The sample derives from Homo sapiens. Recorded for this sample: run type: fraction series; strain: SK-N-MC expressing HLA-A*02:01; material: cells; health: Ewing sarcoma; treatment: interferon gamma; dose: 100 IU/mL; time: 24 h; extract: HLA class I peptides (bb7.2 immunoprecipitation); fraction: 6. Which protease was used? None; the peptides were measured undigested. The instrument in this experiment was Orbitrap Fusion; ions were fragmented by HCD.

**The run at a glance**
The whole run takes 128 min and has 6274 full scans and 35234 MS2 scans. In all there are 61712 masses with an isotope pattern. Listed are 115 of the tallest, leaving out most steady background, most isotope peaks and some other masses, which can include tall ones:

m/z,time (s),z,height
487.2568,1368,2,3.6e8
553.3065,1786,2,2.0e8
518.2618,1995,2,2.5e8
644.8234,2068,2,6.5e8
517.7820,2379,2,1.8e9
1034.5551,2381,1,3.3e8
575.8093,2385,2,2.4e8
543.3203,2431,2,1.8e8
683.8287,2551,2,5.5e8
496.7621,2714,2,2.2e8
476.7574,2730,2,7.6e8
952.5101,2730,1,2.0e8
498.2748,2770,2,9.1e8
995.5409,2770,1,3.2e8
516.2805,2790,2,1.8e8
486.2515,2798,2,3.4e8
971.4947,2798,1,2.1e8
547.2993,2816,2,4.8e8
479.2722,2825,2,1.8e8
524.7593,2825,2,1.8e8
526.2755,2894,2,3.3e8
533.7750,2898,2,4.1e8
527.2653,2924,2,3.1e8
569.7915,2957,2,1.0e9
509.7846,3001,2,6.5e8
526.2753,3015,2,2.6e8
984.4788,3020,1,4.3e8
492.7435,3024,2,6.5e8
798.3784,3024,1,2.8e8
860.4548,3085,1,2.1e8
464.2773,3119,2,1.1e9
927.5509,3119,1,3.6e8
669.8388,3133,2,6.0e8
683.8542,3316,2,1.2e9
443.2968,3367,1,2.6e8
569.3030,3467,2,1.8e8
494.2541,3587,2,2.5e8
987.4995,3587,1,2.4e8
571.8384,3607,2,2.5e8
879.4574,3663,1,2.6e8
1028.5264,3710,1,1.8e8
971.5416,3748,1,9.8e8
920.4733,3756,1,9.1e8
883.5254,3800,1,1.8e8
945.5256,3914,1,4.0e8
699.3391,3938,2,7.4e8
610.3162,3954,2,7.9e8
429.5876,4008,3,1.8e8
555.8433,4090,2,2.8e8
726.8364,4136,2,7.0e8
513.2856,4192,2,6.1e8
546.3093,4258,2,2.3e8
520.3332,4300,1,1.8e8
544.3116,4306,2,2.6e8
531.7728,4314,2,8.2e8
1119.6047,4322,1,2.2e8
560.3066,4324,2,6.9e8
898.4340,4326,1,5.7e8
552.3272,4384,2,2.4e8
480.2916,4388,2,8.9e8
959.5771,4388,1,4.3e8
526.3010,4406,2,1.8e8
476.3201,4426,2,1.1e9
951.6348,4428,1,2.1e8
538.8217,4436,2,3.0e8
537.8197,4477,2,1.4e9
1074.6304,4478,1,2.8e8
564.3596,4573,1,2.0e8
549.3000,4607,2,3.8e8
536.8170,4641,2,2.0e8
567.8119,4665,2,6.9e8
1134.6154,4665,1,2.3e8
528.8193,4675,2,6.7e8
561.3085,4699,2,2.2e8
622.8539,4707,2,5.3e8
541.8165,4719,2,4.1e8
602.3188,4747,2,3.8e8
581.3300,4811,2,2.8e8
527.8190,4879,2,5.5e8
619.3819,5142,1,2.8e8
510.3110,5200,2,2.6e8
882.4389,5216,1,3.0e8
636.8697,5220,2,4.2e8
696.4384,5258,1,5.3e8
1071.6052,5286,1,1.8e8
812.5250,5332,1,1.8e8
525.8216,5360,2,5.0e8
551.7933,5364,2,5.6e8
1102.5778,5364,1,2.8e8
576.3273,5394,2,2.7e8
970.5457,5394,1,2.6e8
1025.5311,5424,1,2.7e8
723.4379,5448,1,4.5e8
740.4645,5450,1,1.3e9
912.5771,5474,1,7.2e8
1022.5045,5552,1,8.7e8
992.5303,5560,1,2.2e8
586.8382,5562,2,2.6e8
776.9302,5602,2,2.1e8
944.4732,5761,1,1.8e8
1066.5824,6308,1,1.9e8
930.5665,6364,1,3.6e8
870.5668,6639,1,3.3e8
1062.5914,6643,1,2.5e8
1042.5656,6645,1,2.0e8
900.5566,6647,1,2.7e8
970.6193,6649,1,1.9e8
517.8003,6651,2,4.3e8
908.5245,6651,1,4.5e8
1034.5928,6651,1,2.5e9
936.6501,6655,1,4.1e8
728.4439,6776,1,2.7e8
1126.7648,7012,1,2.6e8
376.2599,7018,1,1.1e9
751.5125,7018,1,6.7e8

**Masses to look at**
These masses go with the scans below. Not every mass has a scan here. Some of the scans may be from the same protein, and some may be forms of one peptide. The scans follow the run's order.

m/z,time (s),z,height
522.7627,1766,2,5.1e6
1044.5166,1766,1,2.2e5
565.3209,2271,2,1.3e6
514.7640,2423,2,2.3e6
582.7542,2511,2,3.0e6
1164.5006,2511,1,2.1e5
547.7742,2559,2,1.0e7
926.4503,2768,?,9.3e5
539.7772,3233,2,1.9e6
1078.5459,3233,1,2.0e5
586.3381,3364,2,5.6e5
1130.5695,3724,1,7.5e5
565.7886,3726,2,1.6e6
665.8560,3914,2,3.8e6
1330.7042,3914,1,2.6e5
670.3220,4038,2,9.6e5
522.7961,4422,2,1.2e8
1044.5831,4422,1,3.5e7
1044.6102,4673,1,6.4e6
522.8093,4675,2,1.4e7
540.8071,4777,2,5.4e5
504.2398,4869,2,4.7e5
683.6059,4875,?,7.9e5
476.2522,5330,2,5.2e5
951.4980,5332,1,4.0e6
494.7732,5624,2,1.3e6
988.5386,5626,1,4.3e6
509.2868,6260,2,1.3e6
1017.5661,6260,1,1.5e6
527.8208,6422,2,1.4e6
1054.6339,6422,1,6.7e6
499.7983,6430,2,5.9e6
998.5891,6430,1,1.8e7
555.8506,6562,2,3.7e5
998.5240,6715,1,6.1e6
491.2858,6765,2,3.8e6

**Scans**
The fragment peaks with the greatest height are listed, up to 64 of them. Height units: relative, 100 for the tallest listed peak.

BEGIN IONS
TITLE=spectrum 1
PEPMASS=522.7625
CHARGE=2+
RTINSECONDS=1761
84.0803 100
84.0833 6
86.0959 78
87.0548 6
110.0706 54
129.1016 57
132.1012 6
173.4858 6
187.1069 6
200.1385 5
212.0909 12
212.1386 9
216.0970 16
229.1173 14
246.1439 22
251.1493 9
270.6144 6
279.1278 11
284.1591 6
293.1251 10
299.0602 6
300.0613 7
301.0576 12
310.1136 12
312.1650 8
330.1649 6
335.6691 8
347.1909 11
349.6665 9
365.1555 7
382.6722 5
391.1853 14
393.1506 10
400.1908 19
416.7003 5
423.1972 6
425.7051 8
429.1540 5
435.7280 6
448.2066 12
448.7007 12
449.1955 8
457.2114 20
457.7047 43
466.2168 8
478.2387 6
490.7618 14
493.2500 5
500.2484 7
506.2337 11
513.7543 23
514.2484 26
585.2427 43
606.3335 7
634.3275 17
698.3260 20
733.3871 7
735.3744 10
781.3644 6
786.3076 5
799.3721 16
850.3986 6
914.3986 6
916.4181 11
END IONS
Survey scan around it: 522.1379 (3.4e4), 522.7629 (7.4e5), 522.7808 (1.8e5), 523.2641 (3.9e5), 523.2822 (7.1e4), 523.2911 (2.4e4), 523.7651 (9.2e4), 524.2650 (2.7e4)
Top candidate: KM(ox)GDHLTNL
Reliability: 99%
From: Ferritin light chain (FTL, P02792)
Marked peaks:
- Imm-K-NH3, 84.0803
- Imm-L/I, 86.0959
- Imm-N, 87.0548
- Imm-H, 110.0706
- y1+, 132.1012
- b2-CH4SO+, 212.1386
- int TN, 216.0970
- y2-NH3+, 229.1173
- y2+, 246.1439
- int HL, 251.1493
- b5++, 293.1251
- int GDH, 310.1136
- y3-NH3+, 330.1649
- y3+, 347.1909
- b6++, 349.6665
- b7-H2O++, 391.1853
- b7++, 400.1908
- int GDHL, 423.1972
- b8-H2O++, 448.2066
- b8-NH3++, 448.7007
- b8++, 457.2114
- precursor-CH4SO++, 490.7618
- precursor-H2O++, 513.7543
- precursor-NH3++, 514.2484
- b5+, 585.2427
- b6-CH4SO+, 634.3275
- b6+, 698.3260
- b7-CH4SO+, 735.3744
- b7-H2O+, 781.3644
- b7+, 799.3721
- y8+, 916.4181

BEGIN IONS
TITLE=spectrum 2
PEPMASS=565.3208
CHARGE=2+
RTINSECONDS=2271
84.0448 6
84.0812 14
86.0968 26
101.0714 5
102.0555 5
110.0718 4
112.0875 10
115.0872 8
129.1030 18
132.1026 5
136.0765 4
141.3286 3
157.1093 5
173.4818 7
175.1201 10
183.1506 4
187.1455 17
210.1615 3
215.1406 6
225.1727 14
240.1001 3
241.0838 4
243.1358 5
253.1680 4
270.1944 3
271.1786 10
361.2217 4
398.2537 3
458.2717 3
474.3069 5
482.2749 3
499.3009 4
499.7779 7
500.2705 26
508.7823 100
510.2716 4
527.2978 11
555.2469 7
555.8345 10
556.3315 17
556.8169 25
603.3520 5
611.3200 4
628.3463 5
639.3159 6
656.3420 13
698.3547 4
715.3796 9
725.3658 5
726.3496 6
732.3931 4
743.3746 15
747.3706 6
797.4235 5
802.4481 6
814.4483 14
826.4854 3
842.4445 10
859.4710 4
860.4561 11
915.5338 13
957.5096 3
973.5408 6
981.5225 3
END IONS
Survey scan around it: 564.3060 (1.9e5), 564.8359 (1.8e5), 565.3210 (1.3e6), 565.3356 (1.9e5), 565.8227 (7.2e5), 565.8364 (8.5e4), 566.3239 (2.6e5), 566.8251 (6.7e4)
Top candidate: RLQEESVRL
Reliability: 99%
From: Polypeptide N-acetylgalactosaminyltransferase 12 (GALNT12, Q8IXK2)
Marked peaks:
- Imm-E-H2O, 84.0448
- Imm-L/I, 86.0968
- Imm-Q, 101.0714
- Imm-E, 102.0555
- Imm-R-NH3, 112.0875
- y1+, 132.1026
- b2-NH3+, 253.1680
- b2+, 270.1944
- y2-NH3+, 271.1786
- b3+, 398.2537
- y4+, 474.3069
- a4+, 499.3009
- b8++, 499.7779
- b4-NH3+, 510.2716
- b4+, 527.2978
- precursor-NH3++, 556.8169
- y5+, 603.3520
- a5+, 628.3463
- b5-NH3+, 639.3159
- b5+, 656.3420
- a6+, 715.3796
- b6-H2O+, 725.3658
- b6-NH3+, 726.3496
- y6+, 732.3931
- b6+, 743.3746
- a7+, 814.4483
- b7+, 842.4445
- y7+, 860.4561
- y8+, 973.5408
- b8-NH3+, 981.5225

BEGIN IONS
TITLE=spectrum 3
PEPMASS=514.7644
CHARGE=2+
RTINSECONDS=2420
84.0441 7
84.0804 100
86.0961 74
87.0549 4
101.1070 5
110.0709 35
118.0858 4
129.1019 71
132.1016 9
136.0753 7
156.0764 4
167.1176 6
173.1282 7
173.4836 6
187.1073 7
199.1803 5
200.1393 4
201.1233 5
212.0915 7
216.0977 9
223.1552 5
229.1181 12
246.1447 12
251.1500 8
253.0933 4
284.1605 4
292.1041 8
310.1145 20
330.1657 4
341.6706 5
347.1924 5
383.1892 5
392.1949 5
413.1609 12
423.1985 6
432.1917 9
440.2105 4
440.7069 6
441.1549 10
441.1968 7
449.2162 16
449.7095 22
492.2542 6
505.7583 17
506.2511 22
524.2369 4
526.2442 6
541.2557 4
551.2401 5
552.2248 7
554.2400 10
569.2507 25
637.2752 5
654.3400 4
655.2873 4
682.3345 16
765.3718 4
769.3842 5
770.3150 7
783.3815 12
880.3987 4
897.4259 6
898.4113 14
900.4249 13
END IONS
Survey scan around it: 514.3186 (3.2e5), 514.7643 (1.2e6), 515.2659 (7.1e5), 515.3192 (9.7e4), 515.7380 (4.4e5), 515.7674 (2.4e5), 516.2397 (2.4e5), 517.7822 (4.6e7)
Compared with scan 1, this peptide measures about 16.00 Da lighter. Shared peaks include that scan's y1+, y2+ and y3+. Moved by the same mass, divided by the ion's charge: scan 1's b5+ to 569.2507, b6+ to 682.3345, b6++ to 341.6706, b7+ to 783.3815, b7++ to 392.1949.
Top candidate: KMGDHLTNL
Reliability: 99%
From: Ferritin light chain (FTL, P02792)
Marked peaks:
- Imm-K-NH3, 84.0804
- Imm-L/I, 86.0961
- Imm-N, 87.0549
- a1+, 101.1070
- Imm-H, 110.0709
- y1+, 132.1016
- int TN, 216.0977
- int HL-CO, 223.1552
- y2-NH3+, 229.1181
- y2+, 246.1447
- int HL, 251.1500
- int DH, 253.0933
- int GDH, 310.1145
- y3-NH3+, 330.1657
- b6++, 341.6706
- y3+, 347.1924
- b7-H2O++, 383.1892
- b7++, 392.1949
- int GDHL, 423.1985
- b4+, 432.1917
- b8-H2O++, 440.2105
- b8-NH3++, 440.7069
- int MGDH, 441.1549
- b8++, 449.2162
- precursor-H2O++, 505.7583
- precursor-NH3++, 506.2511
- a5+, 541.2557
- b5-H2O+, 551.2401
- b5-NH3+, 552.2248
- b5+, 569.2507
- a6+, 654.3400
- b6+, 682.3345
- b7-H2O+, 765.3718
- y7+, 769.3842
- b7+, 783.3815
- b8-NH3+, 880.3987
- b8+, 897.4259
- y8+, 900.4249

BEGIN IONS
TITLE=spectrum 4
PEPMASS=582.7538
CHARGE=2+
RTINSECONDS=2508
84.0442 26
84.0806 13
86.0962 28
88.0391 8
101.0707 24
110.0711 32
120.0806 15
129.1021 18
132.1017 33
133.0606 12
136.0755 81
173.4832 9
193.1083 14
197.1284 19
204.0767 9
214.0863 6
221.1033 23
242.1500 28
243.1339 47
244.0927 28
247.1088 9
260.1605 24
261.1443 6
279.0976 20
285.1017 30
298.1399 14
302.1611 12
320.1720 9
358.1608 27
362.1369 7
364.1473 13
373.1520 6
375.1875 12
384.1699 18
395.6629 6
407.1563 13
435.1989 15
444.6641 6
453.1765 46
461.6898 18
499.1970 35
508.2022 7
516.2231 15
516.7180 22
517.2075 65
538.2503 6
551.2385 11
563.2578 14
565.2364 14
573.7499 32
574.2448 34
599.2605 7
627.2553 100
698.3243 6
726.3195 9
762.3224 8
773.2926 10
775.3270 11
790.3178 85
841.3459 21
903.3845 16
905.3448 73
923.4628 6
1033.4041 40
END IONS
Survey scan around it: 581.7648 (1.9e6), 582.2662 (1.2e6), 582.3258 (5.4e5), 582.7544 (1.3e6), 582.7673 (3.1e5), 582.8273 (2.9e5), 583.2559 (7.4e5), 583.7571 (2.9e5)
Top candidate: HM(ox)VDQYDQL
Reliability: 99%
From: Volume-regulated anion channel subunit LRRC8D (LRRC8D, Q7L1W4)
Marked peaks:
- Imm-Q-NH3, 84.0442
- Imm-L/I, 86.0962
- Imm-D, 88.0391
- Imm-Q, 101.0707
- Imm-H, 110.0711
- y1+, 132.1017
- Imm-Y, 136.0755
- b2-CH4SO+, 221.1033
- y2-H2O+, 242.1500
- y2-NH3+, 243.1339
- int DQ, 244.0927
- int M(ox)V, 247.1088
- y2+, 260.1605
- int YD, 279.0976
- b2+, 285.1017
- b3-CH4SO+, 320.1720
- y3-NH3+, 358.1608
- int M(ox)VD, 362.1369
- y3+, 375.1875
- b3+, 384.1699
- b6++, 395.6629
- int DQY, 407.1563
- b4-CH4SO+, 435.1989
- b7-NH3++, 444.6641
- b7++, 453.1765
- b4+, 499.1970
- b8-H2O++, 508.2022
- b8++, 517.2075
- y4+, 538.2503
- b5-CH4SO+, 563.2578
- precursor-H2O++, 573.7499
- precursor-NH3++, 574.2448
- a5+, 599.2605
- b5+, 627.2553
- b6-CH4SO+, 726.3195
- a6+, 762.3224
- b6-NH3+, 773.2926
- b6+, 790.3178
- b7-CH4SO+, 841.3459
- b7+, 905.3448
- b8+, 1033.4041

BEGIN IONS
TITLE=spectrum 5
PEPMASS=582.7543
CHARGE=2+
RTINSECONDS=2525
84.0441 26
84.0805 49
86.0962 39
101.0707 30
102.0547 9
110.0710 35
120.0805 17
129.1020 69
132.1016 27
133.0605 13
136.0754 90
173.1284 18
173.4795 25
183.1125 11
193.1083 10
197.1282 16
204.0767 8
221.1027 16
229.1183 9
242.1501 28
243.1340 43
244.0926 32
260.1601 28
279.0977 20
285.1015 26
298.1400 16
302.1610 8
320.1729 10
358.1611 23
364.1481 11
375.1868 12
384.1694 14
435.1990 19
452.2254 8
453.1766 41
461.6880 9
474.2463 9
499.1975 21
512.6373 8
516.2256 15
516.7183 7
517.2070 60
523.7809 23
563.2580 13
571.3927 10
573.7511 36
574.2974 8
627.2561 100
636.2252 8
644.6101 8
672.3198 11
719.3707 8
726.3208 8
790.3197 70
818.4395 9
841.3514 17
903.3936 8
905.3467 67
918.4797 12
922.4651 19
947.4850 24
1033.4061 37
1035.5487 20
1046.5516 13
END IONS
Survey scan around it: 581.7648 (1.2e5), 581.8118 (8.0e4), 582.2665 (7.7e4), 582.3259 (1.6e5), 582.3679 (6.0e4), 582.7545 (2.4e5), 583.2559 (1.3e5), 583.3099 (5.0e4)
The same precursor as scan 4 and at about the same time. Shared peaks include scan 4's b6+, b7+, b7++, b8+, b8++, y1+, y2+ and y3+.
Top candidate: HM(ox)VDQYDQL
Reliability: 99%
From: Volume-regulated anion channel subunit LRRC8D (LRRC8D, Q7L1W4)
Marked peaks:
- Imm-Q-NH3, 84.0441
- Imm-L/I, 86.0962
- Imm-Q, 101.0707
- Imm-H, 110.0710
- y1+, 132.1016
- Imm-Y, 136.0754
- b2-CH4SO+, 221.1027
- y2-H2O+, 242.1501
- y2-NH3+, 243.1340
- int DQ, 244.0926
- y2+, 260.1601
- int YD, 279.0977
- b2+, 285.1015
- b3-CH4SO+, 320.1729
- y3-NH3+, 358.1611
- y3+, 375.1868
- b3+, 384.1694
- b4-CH4SO+, 435.1990
- b7++, 453.1766
- b4+, 499.1975
- b8++, 517.2070
- b5-CH4SO+, 563.2580
- precursor-H2O++, 573.7511
- b5+, 627.2561
- b6-CH4SO+, 726.3208
- b6+, 790.3197
- b7-CH4SO+, 841.3514
- b7+, 905.3467
- b8+, 1033.4061

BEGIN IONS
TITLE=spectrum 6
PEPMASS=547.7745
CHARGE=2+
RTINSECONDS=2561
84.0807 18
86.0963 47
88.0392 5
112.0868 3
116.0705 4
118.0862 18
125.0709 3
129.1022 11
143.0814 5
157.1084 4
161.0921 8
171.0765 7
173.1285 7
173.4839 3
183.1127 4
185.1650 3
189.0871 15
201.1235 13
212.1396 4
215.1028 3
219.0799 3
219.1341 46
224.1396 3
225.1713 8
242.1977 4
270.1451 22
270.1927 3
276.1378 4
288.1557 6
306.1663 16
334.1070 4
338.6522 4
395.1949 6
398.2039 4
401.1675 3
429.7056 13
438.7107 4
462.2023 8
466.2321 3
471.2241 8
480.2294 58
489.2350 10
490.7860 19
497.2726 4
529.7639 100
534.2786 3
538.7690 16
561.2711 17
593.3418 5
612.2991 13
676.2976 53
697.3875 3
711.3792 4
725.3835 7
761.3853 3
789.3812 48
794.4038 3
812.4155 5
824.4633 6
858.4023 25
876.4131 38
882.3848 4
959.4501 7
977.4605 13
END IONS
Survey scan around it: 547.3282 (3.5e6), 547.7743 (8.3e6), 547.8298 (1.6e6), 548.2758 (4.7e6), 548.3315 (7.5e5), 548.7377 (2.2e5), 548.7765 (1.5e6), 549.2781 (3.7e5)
Top candidate: KM(ox)ADVDISTV
Reliability: 99%
From: Lipoxygenase homology domain-containing protein 1 (LOXHD1, Q8IVV2)
Marked peaks:
- Imm-K-NH3, 84.0807
- Imm-L/I, 86.0963
- Imm-D, 88.0392
- y1+, 118.0862
- int ST-CO, 161.0921
- int ST-H2O, 171.0765
- int ST, 189.0871
- y2-H2O+, 201.1235
- b2-CH4SO+, 212.1396
- int DV, 215.1028
- int M(ox)A, 219.0799
- y2+, 219.1341
- b2+, 276.1378
- y3-H2O+, 288.1557
- y3+, 306.1663
- int M(ox)AD, 334.1070
- b6++, 338.6522
- b7++, 395.1949
- b4-CH4SO+, 398.2039
- int ADVD, 401.1675
- b8-H2O++, 429.7056
- b8++, 438.7107
- b4+, 462.2023
- b9-H2O++, 480.2294
- b9++, 489.2350
- b5-CH4SO+, 497.2726
- y5+, 534.2786
- precursor-H2O++, 538.7690
- b5+, 561.2711
- b6-CH4SO+, 612.2991
- b6+, 676.2976
- b7-CH4SO+, 725.3835
- a7+, 761.3853
- b7+, 789.3812
- b8-CH4SO+, 812.4155
- b8-H2O+, 858.4023
- b8+, 876.4131
- b9-H2O+, 959.4501
- b9+, 977.4605

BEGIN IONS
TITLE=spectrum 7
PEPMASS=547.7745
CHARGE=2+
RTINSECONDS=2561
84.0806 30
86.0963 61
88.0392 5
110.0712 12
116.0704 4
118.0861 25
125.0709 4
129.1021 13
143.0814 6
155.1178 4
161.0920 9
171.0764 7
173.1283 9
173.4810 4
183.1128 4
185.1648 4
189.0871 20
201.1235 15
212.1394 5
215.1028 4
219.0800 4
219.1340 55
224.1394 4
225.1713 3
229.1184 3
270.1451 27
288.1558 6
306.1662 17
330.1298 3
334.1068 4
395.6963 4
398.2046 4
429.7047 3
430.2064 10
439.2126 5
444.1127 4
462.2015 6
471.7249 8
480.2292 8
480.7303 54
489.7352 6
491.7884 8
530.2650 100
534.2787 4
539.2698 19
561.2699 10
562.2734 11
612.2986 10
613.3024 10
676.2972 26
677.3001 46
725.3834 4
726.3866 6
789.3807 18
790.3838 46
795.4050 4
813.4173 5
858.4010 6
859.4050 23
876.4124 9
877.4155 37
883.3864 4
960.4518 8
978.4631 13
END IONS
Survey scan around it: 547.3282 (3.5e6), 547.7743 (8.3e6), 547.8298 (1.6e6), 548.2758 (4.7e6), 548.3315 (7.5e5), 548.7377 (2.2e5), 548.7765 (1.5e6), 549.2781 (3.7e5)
The same precursor as scan 6 and at about the same time. The peaks in common include that scan's b5+, b6+, b7+, b8+, y1+, y2+, y3+ and y5+.
Top candidate: KM(ox)ADVDISTV
Reliability: 99%
From: Lipoxygenase homology domain-containing protein 1 (LOXHD1, Q8IVV2)
Marked peaks:
- Imm-K-NH3, 84.0806
- Imm-L/I, 86.0963
- Imm-D, 88.0392
- y1+, 118.0861
- y2-H2O+, 201.1235
- b2-CH4SO+, 212.1394
- y2+, 219.1340
- y3-H2O+, 288.1558
- y3+, 306.1662
- int DVD, 330.1298
- int M(ox)AD, 334.1068
- b4-CH4SO+, 398.2046
- b8-H2O++, 429.7047
- b4+, 462.2015
- b9-H2O++, 480.2292
- y5+, 534.2787
- b5+, 561.2699
- b6-CH4SO+, 612.2986
- b6+, 676.2972
- b7-CH4SO+, 725.3834
- b7+, 789.3807
- b8-H2O+, 858.4010
- b8+, 876.4124

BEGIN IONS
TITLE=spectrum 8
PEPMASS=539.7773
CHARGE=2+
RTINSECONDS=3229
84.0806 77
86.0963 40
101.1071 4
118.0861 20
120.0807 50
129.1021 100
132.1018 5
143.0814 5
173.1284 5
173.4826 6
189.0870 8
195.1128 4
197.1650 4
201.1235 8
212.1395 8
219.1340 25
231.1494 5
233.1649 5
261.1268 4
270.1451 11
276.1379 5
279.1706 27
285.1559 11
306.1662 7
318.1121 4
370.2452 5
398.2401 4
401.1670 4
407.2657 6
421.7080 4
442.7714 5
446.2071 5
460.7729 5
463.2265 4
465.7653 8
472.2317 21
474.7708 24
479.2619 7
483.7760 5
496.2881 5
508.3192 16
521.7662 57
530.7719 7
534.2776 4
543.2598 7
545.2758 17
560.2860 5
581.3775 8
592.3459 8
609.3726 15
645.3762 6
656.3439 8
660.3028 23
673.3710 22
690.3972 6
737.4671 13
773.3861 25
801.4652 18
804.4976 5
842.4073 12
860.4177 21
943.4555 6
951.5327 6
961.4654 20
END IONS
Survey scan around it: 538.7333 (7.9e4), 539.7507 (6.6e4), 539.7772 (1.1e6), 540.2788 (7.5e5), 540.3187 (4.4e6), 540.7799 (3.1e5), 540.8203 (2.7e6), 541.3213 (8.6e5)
Compared with scan 6, this peptide measures about 15.99 Da lighter. The peaks in common include scan 6's y1+, y2+, y3+ and y5+. Shifted by that mass: scan 6's b4+ to 446.2071, b5+ to 545.2758, b6+ to 660.3028, b7+ to 773.3861, b8+ to 860.4177.
Top candidate: KMADVDISTV
Reliability: 99%
From: Lipoxygenase homology domain-containing protein 1 (LOXHD1, Q8IVV2)
Marked peaks:
- Imm-K-NH3, 84.0806
- Imm-L/I, 86.0963
- a1+, 101.1071
- y1+, 118.0861
- y2-H2O+, 201.1235
- y2+, 219.1340
- y3+, 306.1662
- int MAD, 318.1121
- int ADVD, 401.1670
- b8-H2O++, 421.7080
- b4+, 446.2071
- b9-H2O++, 472.2317
- precursor-H2O++, 530.7719
- y5+, 534.2776
- b5+, 545.2758
- b6+, 660.3028
- b7+, 773.3861
- b8-H2O+, 842.4073
- b8+, 860.4177
- b9-H2O+, 943.4555
- b9+, 961.4654
Another precursor seems to contribute: KM(ox)LGNIKFI (2+), giving y1+ 132.1018, b2+ 276.1379, y2+ 279.1706, y3+ 407.2657, b5+ 560.2860, b6+ 673.3710, b7+ 801.4652, y7+ 804.4976, y8+ 951.5327

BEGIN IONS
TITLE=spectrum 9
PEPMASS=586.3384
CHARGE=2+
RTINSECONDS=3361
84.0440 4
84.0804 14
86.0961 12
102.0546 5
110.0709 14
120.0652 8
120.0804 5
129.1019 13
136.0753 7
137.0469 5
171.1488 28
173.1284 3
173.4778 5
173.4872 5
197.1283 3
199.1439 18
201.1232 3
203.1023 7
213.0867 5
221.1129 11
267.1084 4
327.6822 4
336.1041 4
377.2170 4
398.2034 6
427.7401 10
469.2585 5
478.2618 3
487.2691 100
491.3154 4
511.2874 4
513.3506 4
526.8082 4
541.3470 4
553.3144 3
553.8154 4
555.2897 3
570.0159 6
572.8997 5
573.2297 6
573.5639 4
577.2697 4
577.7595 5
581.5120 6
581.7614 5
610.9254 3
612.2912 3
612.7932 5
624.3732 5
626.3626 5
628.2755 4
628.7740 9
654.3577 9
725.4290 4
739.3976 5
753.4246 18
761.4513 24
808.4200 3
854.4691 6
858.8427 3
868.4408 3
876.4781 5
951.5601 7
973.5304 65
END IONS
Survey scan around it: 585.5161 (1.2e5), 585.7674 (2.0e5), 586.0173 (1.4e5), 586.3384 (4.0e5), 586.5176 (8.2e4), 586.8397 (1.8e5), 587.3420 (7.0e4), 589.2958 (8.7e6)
Top candidate: VVPDVRSVVTT
Reliability: 99%
From: SWI/SNF-related matrix-associated actin-dependent regulator of chromatin subfamily E member 1 (SMARCE1, Q969G3)
Marked peaks:
- y1-H2O+, 102.0546
- y1+, 120.0652
- a2+, 171.1488
- int VT-CO, 173.1284
- int VP, 197.1283
- b2+, 199.1439
- int VT, 201.1232
- y2-H2O+, 203.1023
- int PD, 213.0867
- y2+, 221.1129
- b7++, 377.2170
- y9-H2O++, 478.2618
- y9++, 487.2691
- b10++, 526.8082
- int PDVRS, 555.2897
- int PDVRSV, 654.3577
- a7+, 725.4290
- b7+, 753.4246
- y7+, 761.4513
- y8+, 876.4781
- b9+, 951.5601
- y9+, 973.5304

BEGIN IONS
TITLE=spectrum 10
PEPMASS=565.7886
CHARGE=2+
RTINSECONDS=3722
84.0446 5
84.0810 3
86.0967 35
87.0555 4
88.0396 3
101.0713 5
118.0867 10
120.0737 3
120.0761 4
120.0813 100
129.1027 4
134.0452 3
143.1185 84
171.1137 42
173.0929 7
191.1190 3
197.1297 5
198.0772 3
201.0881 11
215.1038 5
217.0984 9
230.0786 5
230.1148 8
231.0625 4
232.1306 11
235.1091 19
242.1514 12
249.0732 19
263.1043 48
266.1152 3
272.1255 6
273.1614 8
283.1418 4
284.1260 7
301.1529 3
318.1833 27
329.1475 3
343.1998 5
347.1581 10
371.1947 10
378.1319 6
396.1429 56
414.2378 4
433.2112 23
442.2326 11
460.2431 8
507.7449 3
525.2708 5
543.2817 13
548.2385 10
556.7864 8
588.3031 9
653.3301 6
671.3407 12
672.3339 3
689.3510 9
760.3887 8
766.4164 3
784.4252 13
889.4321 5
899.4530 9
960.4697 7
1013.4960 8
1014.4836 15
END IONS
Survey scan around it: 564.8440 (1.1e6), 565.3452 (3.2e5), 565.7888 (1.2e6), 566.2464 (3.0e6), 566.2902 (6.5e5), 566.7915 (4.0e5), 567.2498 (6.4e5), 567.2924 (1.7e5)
Top candidate: GIAEATQIDNV
Reliability: 99%
From: Exportin-4 (XPO4, Q9C0E2)
Marked peaks:
- Imm-E-H2O, 84.0446
- Imm-L/I, 86.0967
- Imm-N, 87.0555
- Imm-D, 88.0396
- Imm-Q, 101.0713
- y1+, 118.0867
- a2+, 143.1185
- b2+, 171.1137
- int AT, 173.0929
- int AE, 201.0881
- y2-NH3+, 215.1038
- int DN, 230.0786
- int TQ, 230.1148
- y2+, 232.1306
- b3+, 242.1514
- int AEA, 272.1255
- int ATQ-H2O, 283.1418
- int ATQ, 301.1529
- y3-H2O+, 329.1475
- a4+, 343.1998
- y3+, 347.1581
- b4+, 371.1947
- a5+, 414.2378
- b5+, 442.2326
- y4+, 460.2431
- b6-H2O+, 525.2708
- b6+, 543.2817
- precursor-H2O++, 556.7864
- y5+, 588.3031
- b7-H2O+, 653.3301
- b7+, 671.3407
- y6+, 689.3510
- y7+, 760.3887
- b8-H2O+, 766.4164
- b8+, 784.4252
- y8+, 889.4321
- b9+, 899.4530
- y9+, 960.4697
- b10+, 1013.4960

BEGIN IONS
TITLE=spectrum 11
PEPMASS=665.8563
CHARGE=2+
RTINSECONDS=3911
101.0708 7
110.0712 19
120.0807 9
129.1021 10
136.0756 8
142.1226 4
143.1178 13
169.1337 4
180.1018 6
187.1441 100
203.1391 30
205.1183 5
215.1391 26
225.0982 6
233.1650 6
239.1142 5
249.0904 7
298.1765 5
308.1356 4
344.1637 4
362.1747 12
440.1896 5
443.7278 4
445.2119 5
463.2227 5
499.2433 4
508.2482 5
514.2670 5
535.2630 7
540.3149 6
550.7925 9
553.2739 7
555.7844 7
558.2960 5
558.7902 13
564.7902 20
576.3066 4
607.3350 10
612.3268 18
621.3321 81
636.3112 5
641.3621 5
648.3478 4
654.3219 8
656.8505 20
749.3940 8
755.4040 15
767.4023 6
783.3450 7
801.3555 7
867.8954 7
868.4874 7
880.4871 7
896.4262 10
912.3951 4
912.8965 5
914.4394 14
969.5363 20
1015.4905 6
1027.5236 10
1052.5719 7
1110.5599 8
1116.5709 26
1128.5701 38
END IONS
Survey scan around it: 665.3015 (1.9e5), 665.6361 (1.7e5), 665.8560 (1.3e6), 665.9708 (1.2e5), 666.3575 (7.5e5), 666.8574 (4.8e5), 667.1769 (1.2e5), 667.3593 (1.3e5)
Top candidate: TLM(ox)TLNTHSLLA
Reliability: 99%
From: NADH-ubiquinone oxidoreductase chain 4L (MT-ND4L, P03901)
Marked peaks:
- Imm-H, 110.0712
- a2+, 187.1441
- y2+, 203.1391
- b2+, 215.1391
- int HS, 225.0982
- int TH, 239.1142
- int M(ox)T, 249.0904
- b3-CH4SO+, 298.1765
- b3-H2O+, 344.1637
- b3+, 362.1747
- int NTHS, 440.1896
- b4-H2O+, 445.2119
- b4+, 463.2227
- b9-H2O++, 499.2433
- b9++, 508.2482
- y5+, 540.3149
- b10-H2O++, 555.7844
- b5-H2O+, 558.2960
- y10++, 558.7902
- b10++, 564.7902
- b5+, 576.3066
- b11-H2O++, 612.3268
- b11++, 621.3321
- y6+, 641.3621
- precursor-H2O++, 656.8505
- y7+, 755.4040
- y8+, 868.4874
- y9+, 969.5363
- b9+, 1015.4905
- y10-CH4SO+, 1052.5719
- b10-H2O+, 1110.5599
- y10+, 1116.5709
- b10+, 1128.5701

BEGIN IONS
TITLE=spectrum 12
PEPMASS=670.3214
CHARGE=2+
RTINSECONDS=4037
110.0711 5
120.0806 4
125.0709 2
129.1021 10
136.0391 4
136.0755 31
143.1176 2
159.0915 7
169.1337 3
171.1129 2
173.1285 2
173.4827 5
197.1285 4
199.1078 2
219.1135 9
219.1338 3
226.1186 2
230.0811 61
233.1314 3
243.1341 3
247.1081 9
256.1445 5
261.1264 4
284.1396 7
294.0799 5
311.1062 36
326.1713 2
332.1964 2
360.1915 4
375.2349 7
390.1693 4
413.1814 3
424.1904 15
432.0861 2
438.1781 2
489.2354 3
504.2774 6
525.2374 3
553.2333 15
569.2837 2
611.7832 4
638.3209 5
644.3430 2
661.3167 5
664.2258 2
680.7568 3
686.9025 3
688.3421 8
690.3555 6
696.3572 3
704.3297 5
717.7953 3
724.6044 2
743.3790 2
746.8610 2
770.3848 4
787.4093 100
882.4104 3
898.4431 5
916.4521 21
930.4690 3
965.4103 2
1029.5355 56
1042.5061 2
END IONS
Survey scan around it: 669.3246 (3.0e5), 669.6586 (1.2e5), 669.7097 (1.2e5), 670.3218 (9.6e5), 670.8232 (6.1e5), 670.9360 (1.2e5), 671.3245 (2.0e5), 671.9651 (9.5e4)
Top candidate: YM(ox)LEPWERTV
Reliability: 99%
From: Serine palmitoyltransferase small subunit A (SPTSSA, Q969W0)
Marked peaks:
- Imm-Y, 136.0755
- Imm-W, 159.0915
- y2+, 219.1338
- int M(ox)L-CO, 233.1314
- int LE, 243.1341
- b2-CH4SO+, 247.1081
- int PW-CO, 256.1445
- int M(ox)L, 261.1264
- int PW, 284.1396
- b2+, 311.1062
- b3-CH4SO+, 360.1915
- y3+, 375.2349
- int M(ox)LE, 390.1693
- int EPW, 413.1814
- b3+, 424.1904
- b4-CH4SO+, 489.2354
- y4+, 504.2774
- a4+, 525.2374
- b4+, 553.2333
- int PWER, 569.2837
- b9++, 611.7832
- precursor-CH4SO++, 638.3209
- precursor-H2O++, 661.3167
- y5+, 690.3555
- y6-NH3+, 770.3848
- y6+, 787.4093
- y7-H2O+, 898.4431
- y7+, 916.4521
- b7+, 965.4103
- y8+, 1029.5355

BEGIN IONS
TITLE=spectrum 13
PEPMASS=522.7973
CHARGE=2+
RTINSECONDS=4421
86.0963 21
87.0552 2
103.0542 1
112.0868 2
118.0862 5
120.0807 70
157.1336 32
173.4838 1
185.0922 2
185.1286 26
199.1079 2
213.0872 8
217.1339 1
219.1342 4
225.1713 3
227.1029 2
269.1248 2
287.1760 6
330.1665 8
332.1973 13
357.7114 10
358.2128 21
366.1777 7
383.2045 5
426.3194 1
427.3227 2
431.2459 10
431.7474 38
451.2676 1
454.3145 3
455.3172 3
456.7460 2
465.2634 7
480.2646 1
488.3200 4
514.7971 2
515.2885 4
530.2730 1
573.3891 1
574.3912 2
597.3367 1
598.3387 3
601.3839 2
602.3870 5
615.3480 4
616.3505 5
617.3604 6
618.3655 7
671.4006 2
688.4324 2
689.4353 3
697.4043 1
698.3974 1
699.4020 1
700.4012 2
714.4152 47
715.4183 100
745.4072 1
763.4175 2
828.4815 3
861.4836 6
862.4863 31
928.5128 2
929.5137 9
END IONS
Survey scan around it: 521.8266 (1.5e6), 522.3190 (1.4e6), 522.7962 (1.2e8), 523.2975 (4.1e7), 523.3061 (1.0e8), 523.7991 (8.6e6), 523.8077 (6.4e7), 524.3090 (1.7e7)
Top candidate: RLALFNPDV
Reliability: 85%
From: Cytochrome c oxidase subunit NDUFA4 (NDUFA4, O00483)
Marked peaks:
- Imm-L/I, 86.0963
- Imm-N, 87.0552
- Imm-R-NH3, 112.0868
- y1+, 118.0862
- Imm-F, 120.0807
- y3+, 330.1665
- b6++, 358.2128
- a4+, 426.3194
- b4+, 454.3145
- a5+, 573.3891
- b5+, 601.3839
- b6-NH3+, 698.3974
- b6+, 715.4183
Another precursor seems to contribute: ALFPERITV (2+), giving b2+ 185.1286, y2+ 219.1342, b3+ 332.1973, y4+ 488.3200, y5+ 617.3604, y6+ 714.4152, y7+ 861.4836

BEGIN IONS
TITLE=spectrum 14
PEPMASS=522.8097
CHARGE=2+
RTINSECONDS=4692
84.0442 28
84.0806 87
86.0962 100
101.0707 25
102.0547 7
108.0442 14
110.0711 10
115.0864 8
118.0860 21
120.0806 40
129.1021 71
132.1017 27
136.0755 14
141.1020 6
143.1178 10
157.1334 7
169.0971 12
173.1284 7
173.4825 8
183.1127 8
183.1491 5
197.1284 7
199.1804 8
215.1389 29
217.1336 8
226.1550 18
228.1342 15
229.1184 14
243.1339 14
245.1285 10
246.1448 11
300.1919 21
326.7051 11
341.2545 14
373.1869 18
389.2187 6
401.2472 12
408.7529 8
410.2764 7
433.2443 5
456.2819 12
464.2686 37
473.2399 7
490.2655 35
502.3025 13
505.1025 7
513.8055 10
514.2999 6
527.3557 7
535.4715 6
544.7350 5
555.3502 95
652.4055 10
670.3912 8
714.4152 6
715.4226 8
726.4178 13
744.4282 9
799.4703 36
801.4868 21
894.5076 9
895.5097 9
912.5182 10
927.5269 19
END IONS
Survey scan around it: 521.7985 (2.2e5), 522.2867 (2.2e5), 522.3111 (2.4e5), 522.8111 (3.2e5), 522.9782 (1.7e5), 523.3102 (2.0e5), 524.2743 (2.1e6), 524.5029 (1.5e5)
Top candidate: KLVDVPFQV
Reliability: 99%
From: Amyloid beta precursor protein binding family B member 1 (APBB1, O00213)
Marked peaks:
- Imm-Q-NH3, 84.0442
- Imm-K-NH3, 84.0806
- Imm-L/I, 86.0962
- Imm-Q, 101.0707
- y1+, 118.0860
- Imm-F, 120.0806
- int VP, 197.1284
- int PF-CO, 217.1336
- y2-H2O+, 228.1342
- y2-NH3+, 229.1184
- int PF, 245.1285
- y2+, 246.1448
- b6++, 326.7051
- b3+, 341.2545
- int PFQ, 373.1869
- b4+, 456.2819
- b8++, 464.2686
- y4-NH3+, 473.2399
- y4+, 490.2655
- precursor-H2O++, 513.8055
- precursor-NH3++, 514.2999
- a5+, 527.3557
- b5+, 555.3502
- b6+, 652.4055
- b7+, 799.4703
- b8+, 927.5269

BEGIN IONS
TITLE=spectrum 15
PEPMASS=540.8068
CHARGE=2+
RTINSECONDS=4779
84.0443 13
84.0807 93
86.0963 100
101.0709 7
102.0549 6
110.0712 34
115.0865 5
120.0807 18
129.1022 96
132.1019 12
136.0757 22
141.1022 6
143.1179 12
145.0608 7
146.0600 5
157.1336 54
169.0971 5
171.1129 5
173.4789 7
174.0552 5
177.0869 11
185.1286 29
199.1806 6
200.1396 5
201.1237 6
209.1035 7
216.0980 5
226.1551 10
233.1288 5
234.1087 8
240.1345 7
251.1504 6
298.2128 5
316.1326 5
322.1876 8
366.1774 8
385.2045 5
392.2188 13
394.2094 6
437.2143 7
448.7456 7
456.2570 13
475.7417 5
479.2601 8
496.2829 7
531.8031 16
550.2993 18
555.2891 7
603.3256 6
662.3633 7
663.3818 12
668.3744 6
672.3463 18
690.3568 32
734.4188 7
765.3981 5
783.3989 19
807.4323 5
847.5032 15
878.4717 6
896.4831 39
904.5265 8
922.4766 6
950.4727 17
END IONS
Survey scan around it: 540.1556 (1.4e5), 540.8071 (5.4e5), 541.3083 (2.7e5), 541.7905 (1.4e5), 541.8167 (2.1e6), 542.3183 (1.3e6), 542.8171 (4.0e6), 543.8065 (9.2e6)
Top candidate: ALLDLHALGSA
Reliability: 99%
From: Ferritin light chain (FTL, P02792)
Marked peaks:
- Imm-L/I, 86.0963
- Imm-H, 110.0712
- int LG-CO, 143.1179
- int GS, 145.0608
- a2+, 157.1336
- int LG, 171.1129
- y2+, 177.0869
- b2+, 185.1286
- int HA, 209.1035
- y3-H2O+, 216.0980
- y3+, 234.1087
- int LH, 251.1504
- b3+, 298.2128
- int LHA, 322.1876
- int DLH, 366.1774
- int DLHA, 437.2143
- y9++, 448.7456
- int LDLH, 479.2601
- b10++, 496.2829
- precursor-H2O++, 531.8031
- y6+, 555.2891
- b6+, 663.3818
- y7+, 668.3744
- b7+, 734.4188
- y8+, 783.3989
- b8+, 847.5032
- y9-H2O+, 878.4717
- y9+, 896.4831
- b9+, 904.5265

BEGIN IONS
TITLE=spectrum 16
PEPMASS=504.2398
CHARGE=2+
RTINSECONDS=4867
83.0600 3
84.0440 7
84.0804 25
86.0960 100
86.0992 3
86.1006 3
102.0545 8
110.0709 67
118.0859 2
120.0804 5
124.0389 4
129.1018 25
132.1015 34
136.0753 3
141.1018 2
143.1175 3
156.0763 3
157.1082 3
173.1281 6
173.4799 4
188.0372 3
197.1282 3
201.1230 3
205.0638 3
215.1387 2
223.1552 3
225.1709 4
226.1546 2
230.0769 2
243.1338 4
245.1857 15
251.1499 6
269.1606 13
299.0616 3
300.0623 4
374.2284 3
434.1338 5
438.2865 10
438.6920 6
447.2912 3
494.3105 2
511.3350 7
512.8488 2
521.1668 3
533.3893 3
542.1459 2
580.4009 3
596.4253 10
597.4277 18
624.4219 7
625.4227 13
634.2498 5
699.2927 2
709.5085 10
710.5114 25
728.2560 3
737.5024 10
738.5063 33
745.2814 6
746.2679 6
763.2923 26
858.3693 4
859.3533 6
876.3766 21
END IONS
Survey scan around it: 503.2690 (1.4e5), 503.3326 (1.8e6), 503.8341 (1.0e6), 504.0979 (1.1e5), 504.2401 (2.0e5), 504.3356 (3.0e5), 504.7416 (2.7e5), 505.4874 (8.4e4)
Top candidate: GM(ox)NDSLELL
Reliability: 98%
From: HMG box-containing protein 1 (HBP1, O60381)
Marked peaks:
- Imm-E-H2O, 84.0440
- Imm-L/I, 86.0960
- Imm-E, 102.0545
- y1+, 132.1015
- b2+, 205.0638
- y2+, 245.1857
- y3+, 374.2284
- b4+, 434.1338
- b5+, 521.1668
- b6+, 634.2498
- b7-CH4SO+, 699.2927
- b7-H2O+, 745.2814
- b7-NH3+, 746.2679
- b7+, 763.2923
- b8-H2O+, 858.3693
- b8-NH3+, 859.3533
- b8+, 876.3766

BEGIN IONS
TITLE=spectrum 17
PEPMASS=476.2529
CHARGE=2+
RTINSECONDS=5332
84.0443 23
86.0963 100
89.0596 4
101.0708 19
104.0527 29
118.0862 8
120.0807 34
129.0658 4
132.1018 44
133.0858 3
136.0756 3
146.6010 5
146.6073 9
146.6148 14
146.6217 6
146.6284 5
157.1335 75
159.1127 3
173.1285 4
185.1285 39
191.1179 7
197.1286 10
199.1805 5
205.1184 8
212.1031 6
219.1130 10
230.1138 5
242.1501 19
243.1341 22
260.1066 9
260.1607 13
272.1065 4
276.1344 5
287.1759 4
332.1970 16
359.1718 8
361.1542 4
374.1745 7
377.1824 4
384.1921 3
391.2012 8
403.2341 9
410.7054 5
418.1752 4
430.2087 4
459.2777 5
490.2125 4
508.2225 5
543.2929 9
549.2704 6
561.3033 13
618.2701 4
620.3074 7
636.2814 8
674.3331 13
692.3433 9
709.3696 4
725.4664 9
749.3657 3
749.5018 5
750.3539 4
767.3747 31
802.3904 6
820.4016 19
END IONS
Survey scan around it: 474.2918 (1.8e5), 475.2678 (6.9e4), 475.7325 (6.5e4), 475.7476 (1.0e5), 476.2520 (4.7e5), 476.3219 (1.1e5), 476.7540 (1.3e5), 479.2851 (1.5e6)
Top candidate: AIFAGTMQL
Reliability: 99%
From: Volume-regulated anion channel subunit LRRC8D (LRRC8D, Q7L1W4)
Marked peaks:
- Imm-Q-NH3, 84.0443
- Imm-L/I, 86.0963
- Imm-Q, 101.0708
- Imm-M, 104.0527
- Imm-F, 120.0807
- int AG, 129.0658
- y1+, 132.1018
- a2+, 157.1335
- b2+, 185.1285
- int FA-CO, 191.1179
- int AGT-H2O, 212.1031
- int FA, 219.1130
- int AGT, 230.1138
- y2-H2O+, 242.1501
- y2-NH3+, 243.1341
- int MQ, 260.1066
- y2+, 260.1607
- int FAG, 276.1344
- b3+, 332.1970
- int TMQ, 361.1542
- y3-NH3+, 374.1745
- int FAGT, 377.1824
- y3+, 391.2012
- b4+, 403.2341
- int GTMQ, 418.1752
- b6-H2O+, 543.2929
- y5+, 549.2704
- b6+, 561.3033
- y6+, 620.3074
- b7-H2O+, 674.3331
- b7+, 692.3433
- y7-H2O+, 749.3657
- y7-NH3+, 750.3539
- y7+, 767.3747
- b8-H2O+, 802.3904
- b8+, 820.4016

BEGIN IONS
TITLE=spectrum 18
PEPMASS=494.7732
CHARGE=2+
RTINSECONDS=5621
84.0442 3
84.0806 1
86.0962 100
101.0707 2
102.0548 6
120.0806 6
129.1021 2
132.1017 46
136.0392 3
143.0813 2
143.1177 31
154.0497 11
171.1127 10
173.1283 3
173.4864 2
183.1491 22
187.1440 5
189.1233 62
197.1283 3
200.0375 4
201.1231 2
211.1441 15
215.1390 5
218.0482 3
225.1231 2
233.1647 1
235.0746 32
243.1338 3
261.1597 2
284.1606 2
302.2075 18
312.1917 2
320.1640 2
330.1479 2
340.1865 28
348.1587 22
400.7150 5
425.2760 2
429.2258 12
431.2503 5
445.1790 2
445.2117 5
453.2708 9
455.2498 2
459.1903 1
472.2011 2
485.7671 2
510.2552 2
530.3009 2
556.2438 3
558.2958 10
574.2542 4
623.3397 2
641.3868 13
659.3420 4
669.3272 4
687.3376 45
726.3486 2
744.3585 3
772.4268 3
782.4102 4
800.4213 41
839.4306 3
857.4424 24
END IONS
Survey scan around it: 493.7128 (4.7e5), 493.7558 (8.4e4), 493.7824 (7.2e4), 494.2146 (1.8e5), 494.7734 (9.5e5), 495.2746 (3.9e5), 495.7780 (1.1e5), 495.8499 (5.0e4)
Top candidate: SM(ox)IPIEIGL
Reliability: 99%
From: Volume-regulated anion channel subunit LRRC8D (LRRC8D, Q7L1W4)
Marked peaks:
- Imm-E-H2O, 84.0442
- Imm-L/I, 86.0962
- Imm-E, 102.0548
- y1+, 132.1017
- y2-H2O+, 171.1127
- int IP-CO, 183.1491
- y2+, 189.1233
- int IP, 211.1441
- int IE-CO, 215.1390
- int IE-H2O, 225.1231
- b2+, 235.0746
- int IE, 243.1338
- b3-CH4SO+, 284.1606
- y3+, 302.2075
- a3+, 320.1640
- b3-H2O+, 330.1479
- int PIE, 340.1865
- b3+, 348.1587
- y4+, 431.2503
- b4+, 445.2117
- int IPIE, 453.2708
- precursor-H2O++, 485.7671
- a5+, 530.3009
- b5+, 558.2958
- b6-CH4SO+, 623.3397
- y6+, 641.3868
- a6+, 659.3420
- b6-H2O+, 669.3272
- b6+, 687.3376
- a7+, 772.4268
- b7-H2O+, 782.4102
- b7+, 800.4213
- b8-H2O+, 839.4306
- b8+, 857.4424

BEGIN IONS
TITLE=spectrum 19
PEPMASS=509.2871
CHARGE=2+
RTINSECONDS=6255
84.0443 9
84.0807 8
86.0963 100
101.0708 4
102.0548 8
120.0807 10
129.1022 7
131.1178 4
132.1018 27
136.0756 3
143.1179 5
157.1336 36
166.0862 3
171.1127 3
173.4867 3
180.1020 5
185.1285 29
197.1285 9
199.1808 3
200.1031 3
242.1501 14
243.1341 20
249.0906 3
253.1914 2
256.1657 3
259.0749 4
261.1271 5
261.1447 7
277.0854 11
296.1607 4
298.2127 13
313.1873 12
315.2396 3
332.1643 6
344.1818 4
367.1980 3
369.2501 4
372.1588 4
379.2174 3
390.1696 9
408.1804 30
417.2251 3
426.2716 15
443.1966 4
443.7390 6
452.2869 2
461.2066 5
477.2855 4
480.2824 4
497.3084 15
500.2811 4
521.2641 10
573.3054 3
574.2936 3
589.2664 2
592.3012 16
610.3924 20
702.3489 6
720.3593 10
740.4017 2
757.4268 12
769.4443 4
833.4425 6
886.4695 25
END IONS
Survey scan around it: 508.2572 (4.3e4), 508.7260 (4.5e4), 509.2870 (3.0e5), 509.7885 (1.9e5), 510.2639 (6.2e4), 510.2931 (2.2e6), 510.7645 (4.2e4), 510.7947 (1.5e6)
Top candidate: ALLQALM(ox)EL
Reliability: 99%
From: Protein HGH1 homolog (HGH1, Q9BTY7)
Marked peaks:
- Imm-E-H2O, 84.0443
- Imm-L/I, 86.0963
- Imm-Q, 101.0708
- Imm-E, 102.0548
- y1+, 132.1018
- a2+, 157.1336
- b2+, 185.1285
- int QA, 200.1031
- int LQ, 242.1501
- y2-H2O+, 243.1341
- int M(ox)E-CO, 249.0906
- int M(ox)E-H2O, 259.0749
- int LM(ox), 261.1271
- y2+, 261.1447
- int M(ox)E, 277.0854
- b3+, 298.2127
- int LQA, 313.1873
- int ALM(ox), 332.1643
- y3-CH4SO+, 344.1818
- y3-H2O+, 390.1696
- y3+, 408.1804
- b4+, 426.2716
- int ALM(ox)E, 461.2066
- precursor-CH4SO++, 477.2855
- b5-NH3+, 480.2824
- b5+, 497.3084
- precursor-H2O++, 500.2811
- y4+, 521.2641
- y5-H2O+, 574.2936
- y5+, 592.3012
- b6+, 610.3924
- y6-H2O+, 702.3489
- y6+, 720.3593
- b7-NH3+, 740.4017
- b7+, 757.4268
- y7-CH4SO+, 769.4443
- y7+, 833.4425
- b8+, 886.4695

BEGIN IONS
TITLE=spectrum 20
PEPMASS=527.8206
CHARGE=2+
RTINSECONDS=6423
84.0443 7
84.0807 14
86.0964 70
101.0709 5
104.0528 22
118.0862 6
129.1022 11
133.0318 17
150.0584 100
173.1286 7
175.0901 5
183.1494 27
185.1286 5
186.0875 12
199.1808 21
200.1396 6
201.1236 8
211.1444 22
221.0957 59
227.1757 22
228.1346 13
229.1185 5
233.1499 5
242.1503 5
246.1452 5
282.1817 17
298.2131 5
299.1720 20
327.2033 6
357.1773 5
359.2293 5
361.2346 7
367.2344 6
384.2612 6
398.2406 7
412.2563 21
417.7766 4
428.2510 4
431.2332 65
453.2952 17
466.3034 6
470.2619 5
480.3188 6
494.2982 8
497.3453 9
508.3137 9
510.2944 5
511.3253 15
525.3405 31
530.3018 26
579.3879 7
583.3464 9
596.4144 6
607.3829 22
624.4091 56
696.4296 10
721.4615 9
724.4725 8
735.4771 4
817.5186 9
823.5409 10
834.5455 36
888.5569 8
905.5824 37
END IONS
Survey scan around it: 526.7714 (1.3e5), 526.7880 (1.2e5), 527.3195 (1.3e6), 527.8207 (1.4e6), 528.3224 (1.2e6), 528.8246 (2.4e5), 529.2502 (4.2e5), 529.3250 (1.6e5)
Top candidate: LLANIVPIAM
Reliability: 99%
From: NADH-ubiquinone oxidoreductase chain 4L (MT-ND4L, P03901)
Marked peaks:
- Imm-L/I, 86.0964
- Imm-M, 104.0528
- y1+, 150.0584
- int PI-CO, 183.1494
- int LA, 185.1286
- int AN, 186.0875
- a2+, 199.1808
- int NI-CO, 200.1396
- int PI, 211.1444
- y2+, 221.0957
- b2+, 227.1757
- int NI, 228.1346
- int PIA, 282.1817
- b3+, 298.2131
- int LAN, 299.1720
- int NIV, 327.2033
- a4+, 384.2612
- int ANIV, 398.2406
- b4+, 412.2563
- y4+, 431.2332
- a5+, 497.3453
- b5-NH3+, 508.3137
- b5+, 525.3405
- y5+, 530.3018
- a6+, 596.4144
- b6-NH3+, 607.3829
- b6+, 624.4091
- b7+, 721.4615
- b8-NH3+, 817.5186
- b8+, 834.5455
- b9-NH3+, 888.5569
- b9+, 905.5824
Another precursor seems to contribute: LLQDIILQV (2+), giving y1+ 118.0862, y2+ 246.1452, y3+ 359.2293, b4+ 470.2619, b5+ 583.3464, b6+ 696.4296

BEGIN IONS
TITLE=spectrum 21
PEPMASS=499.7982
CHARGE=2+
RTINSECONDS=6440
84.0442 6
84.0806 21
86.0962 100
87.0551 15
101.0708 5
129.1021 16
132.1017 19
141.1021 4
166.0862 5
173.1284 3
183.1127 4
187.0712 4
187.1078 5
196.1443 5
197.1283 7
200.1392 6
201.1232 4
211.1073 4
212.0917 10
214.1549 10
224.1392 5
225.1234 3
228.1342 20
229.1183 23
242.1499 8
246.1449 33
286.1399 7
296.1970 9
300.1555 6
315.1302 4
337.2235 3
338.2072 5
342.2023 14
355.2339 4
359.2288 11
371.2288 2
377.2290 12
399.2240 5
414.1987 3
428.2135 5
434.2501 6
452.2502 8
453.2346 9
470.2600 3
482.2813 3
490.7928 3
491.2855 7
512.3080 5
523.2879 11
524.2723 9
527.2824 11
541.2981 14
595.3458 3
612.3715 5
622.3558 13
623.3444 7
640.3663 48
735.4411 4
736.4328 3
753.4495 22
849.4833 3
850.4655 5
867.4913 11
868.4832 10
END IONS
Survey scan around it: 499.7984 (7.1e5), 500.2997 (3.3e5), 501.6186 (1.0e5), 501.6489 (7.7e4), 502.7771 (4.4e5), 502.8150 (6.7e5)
Top candidate: QLIDAVLNL
Reliability: 99%
From: Integrator complex subunit 1 (INTS1, Q8N201)
Marked peaks:
- Imm-Q-NH3, 84.0442
- Imm-L/I, 86.0962
- Imm-N, 87.0551
- a1+, 101.0708
- y1+, 132.1017
- int DA, 187.0712
- a2+, 214.1549
- b2-H2O+, 224.1392
- b2-NH3+, 225.1234
- y2-H2O+, 228.1342
- y2-NH3+, 229.1183
- b2+, 242.1499
- y2+, 246.1449
- int DAV, 286.1399
- int IDA, 300.1555
- b3-H2O+, 337.2235
- b3-NH3+, 338.2072
- y3-NH3+, 342.2023
- b3+, 355.2339
- y3+, 359.2288
- int IDAV, 399.2240
- b4-H2O+, 452.2502
- b4-NH3+, 453.2346
- b4+, 470.2600
- precursor-H2O++, 490.7928
- precursor-NH3++, 491.2855
- y5-NH3+, 512.3080
- b5-H2O+, 523.2879
- b5-NH3+, 524.2723
- b5+, 541.2981
- a6+, 612.3715
- b6-H2O+, 622.3558
- b6-NH3+, 623.3444
- b6+, 640.3663
- b7-H2O+, 735.4411
- b7+, 753.4495
- b8-H2O+, 849.4833
- b8-NH3+, 850.4655
- b8+, 867.4913

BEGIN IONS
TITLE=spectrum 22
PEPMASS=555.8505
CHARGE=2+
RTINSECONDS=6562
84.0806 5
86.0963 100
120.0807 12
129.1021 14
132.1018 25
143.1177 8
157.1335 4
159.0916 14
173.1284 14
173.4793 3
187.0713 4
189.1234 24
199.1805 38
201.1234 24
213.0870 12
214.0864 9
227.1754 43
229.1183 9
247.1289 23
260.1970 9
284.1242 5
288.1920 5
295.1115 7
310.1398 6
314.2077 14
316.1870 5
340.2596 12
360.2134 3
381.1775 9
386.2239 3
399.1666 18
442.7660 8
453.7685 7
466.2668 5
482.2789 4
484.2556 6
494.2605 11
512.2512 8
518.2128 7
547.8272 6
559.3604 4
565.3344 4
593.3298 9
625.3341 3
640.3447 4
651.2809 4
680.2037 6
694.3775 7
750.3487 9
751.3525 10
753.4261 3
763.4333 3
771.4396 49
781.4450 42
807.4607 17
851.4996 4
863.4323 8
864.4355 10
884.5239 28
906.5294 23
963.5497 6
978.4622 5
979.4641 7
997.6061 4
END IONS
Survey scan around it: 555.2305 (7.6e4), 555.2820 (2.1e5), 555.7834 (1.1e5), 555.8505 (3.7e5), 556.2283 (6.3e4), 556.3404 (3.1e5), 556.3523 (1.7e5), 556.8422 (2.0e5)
Top candidate: LLLPDWLKL
Reliability: 99%
From: Integrator complex subunit 1 (INTS1, Q8N201)
Marked peaks:
- Imm-K-NH3, 84.0806
- Imm-L/I, 86.0963
- y1+, 132.1018
- Imm-W, 159.0916
- a2+, 199.1805
- int PD, 213.0870
- b2+, 227.1754
- y2+, 260.1970
- b3+, 340.2596
- y6++, 386.2239
- int PDW, 399.1666
- y7++, 442.7660
- int LPDW, 512.2512
- y4+, 559.3604
- int PDWLK, 640.3447
- y6-H2O+, 753.4261
- y6+, 771.4396
- b7+, 851.4996
- y7+, 884.5239
- y8+, 997.6061

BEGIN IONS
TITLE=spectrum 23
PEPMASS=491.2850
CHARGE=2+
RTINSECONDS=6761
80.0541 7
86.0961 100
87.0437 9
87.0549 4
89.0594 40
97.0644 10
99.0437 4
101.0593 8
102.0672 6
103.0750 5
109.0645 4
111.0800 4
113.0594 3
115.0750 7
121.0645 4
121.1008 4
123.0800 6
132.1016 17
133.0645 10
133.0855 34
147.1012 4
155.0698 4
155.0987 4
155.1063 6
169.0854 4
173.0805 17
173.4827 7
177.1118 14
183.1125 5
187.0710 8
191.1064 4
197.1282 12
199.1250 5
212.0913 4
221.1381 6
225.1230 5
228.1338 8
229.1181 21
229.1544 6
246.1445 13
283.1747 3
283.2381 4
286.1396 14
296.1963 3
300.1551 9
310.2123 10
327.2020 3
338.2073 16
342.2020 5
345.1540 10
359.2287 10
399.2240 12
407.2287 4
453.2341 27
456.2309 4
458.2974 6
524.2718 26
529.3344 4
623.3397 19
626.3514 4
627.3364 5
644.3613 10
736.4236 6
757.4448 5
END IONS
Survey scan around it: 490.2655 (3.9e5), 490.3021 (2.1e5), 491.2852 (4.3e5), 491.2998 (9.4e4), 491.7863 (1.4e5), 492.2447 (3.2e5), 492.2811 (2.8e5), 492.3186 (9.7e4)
Compared with scan 21, this peptide measures about 17.03 Da lighter. Recurring here: that scan's y1+, y2+ and y3+. Moved by the same mass: that scan's b2+ to 225.1230, b3+ to 338.2073, b4+ to 453.2341, b5+ to 524.2718, b6+ to 623.3397.
Top candidate: (pyro)-QLIDAVLNL
Reliability: 99%
From: Integrator complex subunit 1 (INTS1, Q8N201)
Marked peaks:
- Imm-L/I, 86.0961
- Imm-N, 87.0549
- y1+, 132.1016
- int DA, 187.0710
- a2+, 197.1282
- b2+, 225.1230
- y2-H2O+, 228.1338
- y2-NH3+, 229.1181
- y2+, 246.1445
- int DAV, 286.1396
- int IDA, 300.1551
- a3+, 310.2123
- int VLN, 327.2020
- b3+, 338.2073
- y3-NH3+, 342.2020
- y3+, 359.2287
- int IDAV, 399.2240
- b4+, 453.2341
- y4+, 458.2974
- b5+, 524.2718
- y5+, 529.3344
- b6+, 623.3397
- y6-H2O+, 626.3514
- y6-NH3+, 627.3364
- y6+, 644.3613
- b7+, 736.4236
- y7+, 757.4448

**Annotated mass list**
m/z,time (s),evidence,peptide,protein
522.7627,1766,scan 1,KM(ox)GDHLTNL,FTL
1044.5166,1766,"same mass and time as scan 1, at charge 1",KM(ox)GDHLTNL,FTL
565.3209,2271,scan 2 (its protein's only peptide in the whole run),RLQEESVRL,GALNT12 (rests on one peptide)
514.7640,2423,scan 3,KMGDHLTNL,FTL
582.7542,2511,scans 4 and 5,HM(ox)VDQYDQL,LRRC8D
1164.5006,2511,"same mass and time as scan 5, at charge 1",HM(ox)VDQYDQL,LRRC8D
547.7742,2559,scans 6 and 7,KM(ox)ADVDISTV,LOXHD1
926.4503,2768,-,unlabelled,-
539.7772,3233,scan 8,KMADVDISTV,LOXHD1
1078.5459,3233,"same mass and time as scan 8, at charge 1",KMADVDISTV,LOXHD1
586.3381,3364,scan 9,VVPDVRSVVTT,SMARCE1
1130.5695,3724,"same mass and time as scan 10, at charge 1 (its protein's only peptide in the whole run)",GIAEATQIDNV,XPO4 (rests on one peptide)
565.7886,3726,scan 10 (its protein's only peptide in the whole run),GIAEATQIDNV,XPO4 (rests on one peptide)
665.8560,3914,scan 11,TLM(ox)TLNTHSLLA,MT-ND4L
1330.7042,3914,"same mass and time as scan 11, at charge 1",TLM(ox)TLNTHSLLA,MT-ND4L
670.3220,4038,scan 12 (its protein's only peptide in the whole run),YM(ox)LEPWERTV,SPTSSA (rests on one peptide)
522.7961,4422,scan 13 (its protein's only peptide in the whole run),RLALFNPDV,NDUFA4 (rests on one peptide)
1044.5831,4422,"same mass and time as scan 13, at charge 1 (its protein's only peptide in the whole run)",RLALFNPDV,NDUFA4 (rests on one peptide)
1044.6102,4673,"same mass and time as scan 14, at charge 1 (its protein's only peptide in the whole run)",KLVDVPFQV,APBB1 (rests on one peptide)
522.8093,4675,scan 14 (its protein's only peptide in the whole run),KLVDVPFQV,APBB1 (rests on one peptide)
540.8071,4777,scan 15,ALLDLHALGSA,FTL
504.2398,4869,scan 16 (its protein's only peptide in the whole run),GM(ox)NDSLELL,HBP1 (rests on one peptide)
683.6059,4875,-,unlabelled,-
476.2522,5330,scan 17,AIFAGTMQL,LRRC8D
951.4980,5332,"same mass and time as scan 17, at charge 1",AIFAGTMQL,LRRC8D
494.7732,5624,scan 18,SM(ox)IPIEIGL,LRRC8D
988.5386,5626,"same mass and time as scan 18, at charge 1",SM(ox)IPIEIGL,LRRC8D
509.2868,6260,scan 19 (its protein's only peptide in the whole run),ALLQALM(ox)EL,HGH1 (rests on one peptide)
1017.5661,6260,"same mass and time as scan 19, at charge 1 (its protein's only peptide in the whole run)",ALLQALM(ox)EL,HGH1 (rests on one peptide)
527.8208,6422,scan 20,LLANIVPIAM,MT-ND4L
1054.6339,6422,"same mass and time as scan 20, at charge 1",LLANIVPIAM,MT-ND4L
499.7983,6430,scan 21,QLIDAVLNL,INTS1
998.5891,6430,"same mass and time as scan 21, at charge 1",QLIDAVLNL,INTS1
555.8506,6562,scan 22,LLLPDWLKL,INTS1
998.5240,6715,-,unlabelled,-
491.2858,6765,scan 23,(pyro)-QLIDAVLNL,INTS1

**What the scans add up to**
- Scans 1, 3 and 15: 2 peptides of Ferritin light chain (FTL, P02792). These scans cover residues 110-120 and 144-152 of its 175 residues.
- Scans 4, 5, 17 and 18: 3 peptides of Volume-regulated anion channel subunit LRRC8D (LRRC8D, Q7L1W4). These scans cover residues 39-47, 421-429 and 742-750 of its 858 residues.
- Scans 11 and 20: 2 peptides of NADH-ubiquinone oxidoreductase chain 4L (MT-ND4L, P03901). These scans cover residues 45-63 of its 98 residues.
- Scans 21, 22 and 23: 2 peptides of Integrator complex subunit 1 (INTS1, Q8N201). These scans cover residues 700-708 and 1213-1221 of its 2190 residues.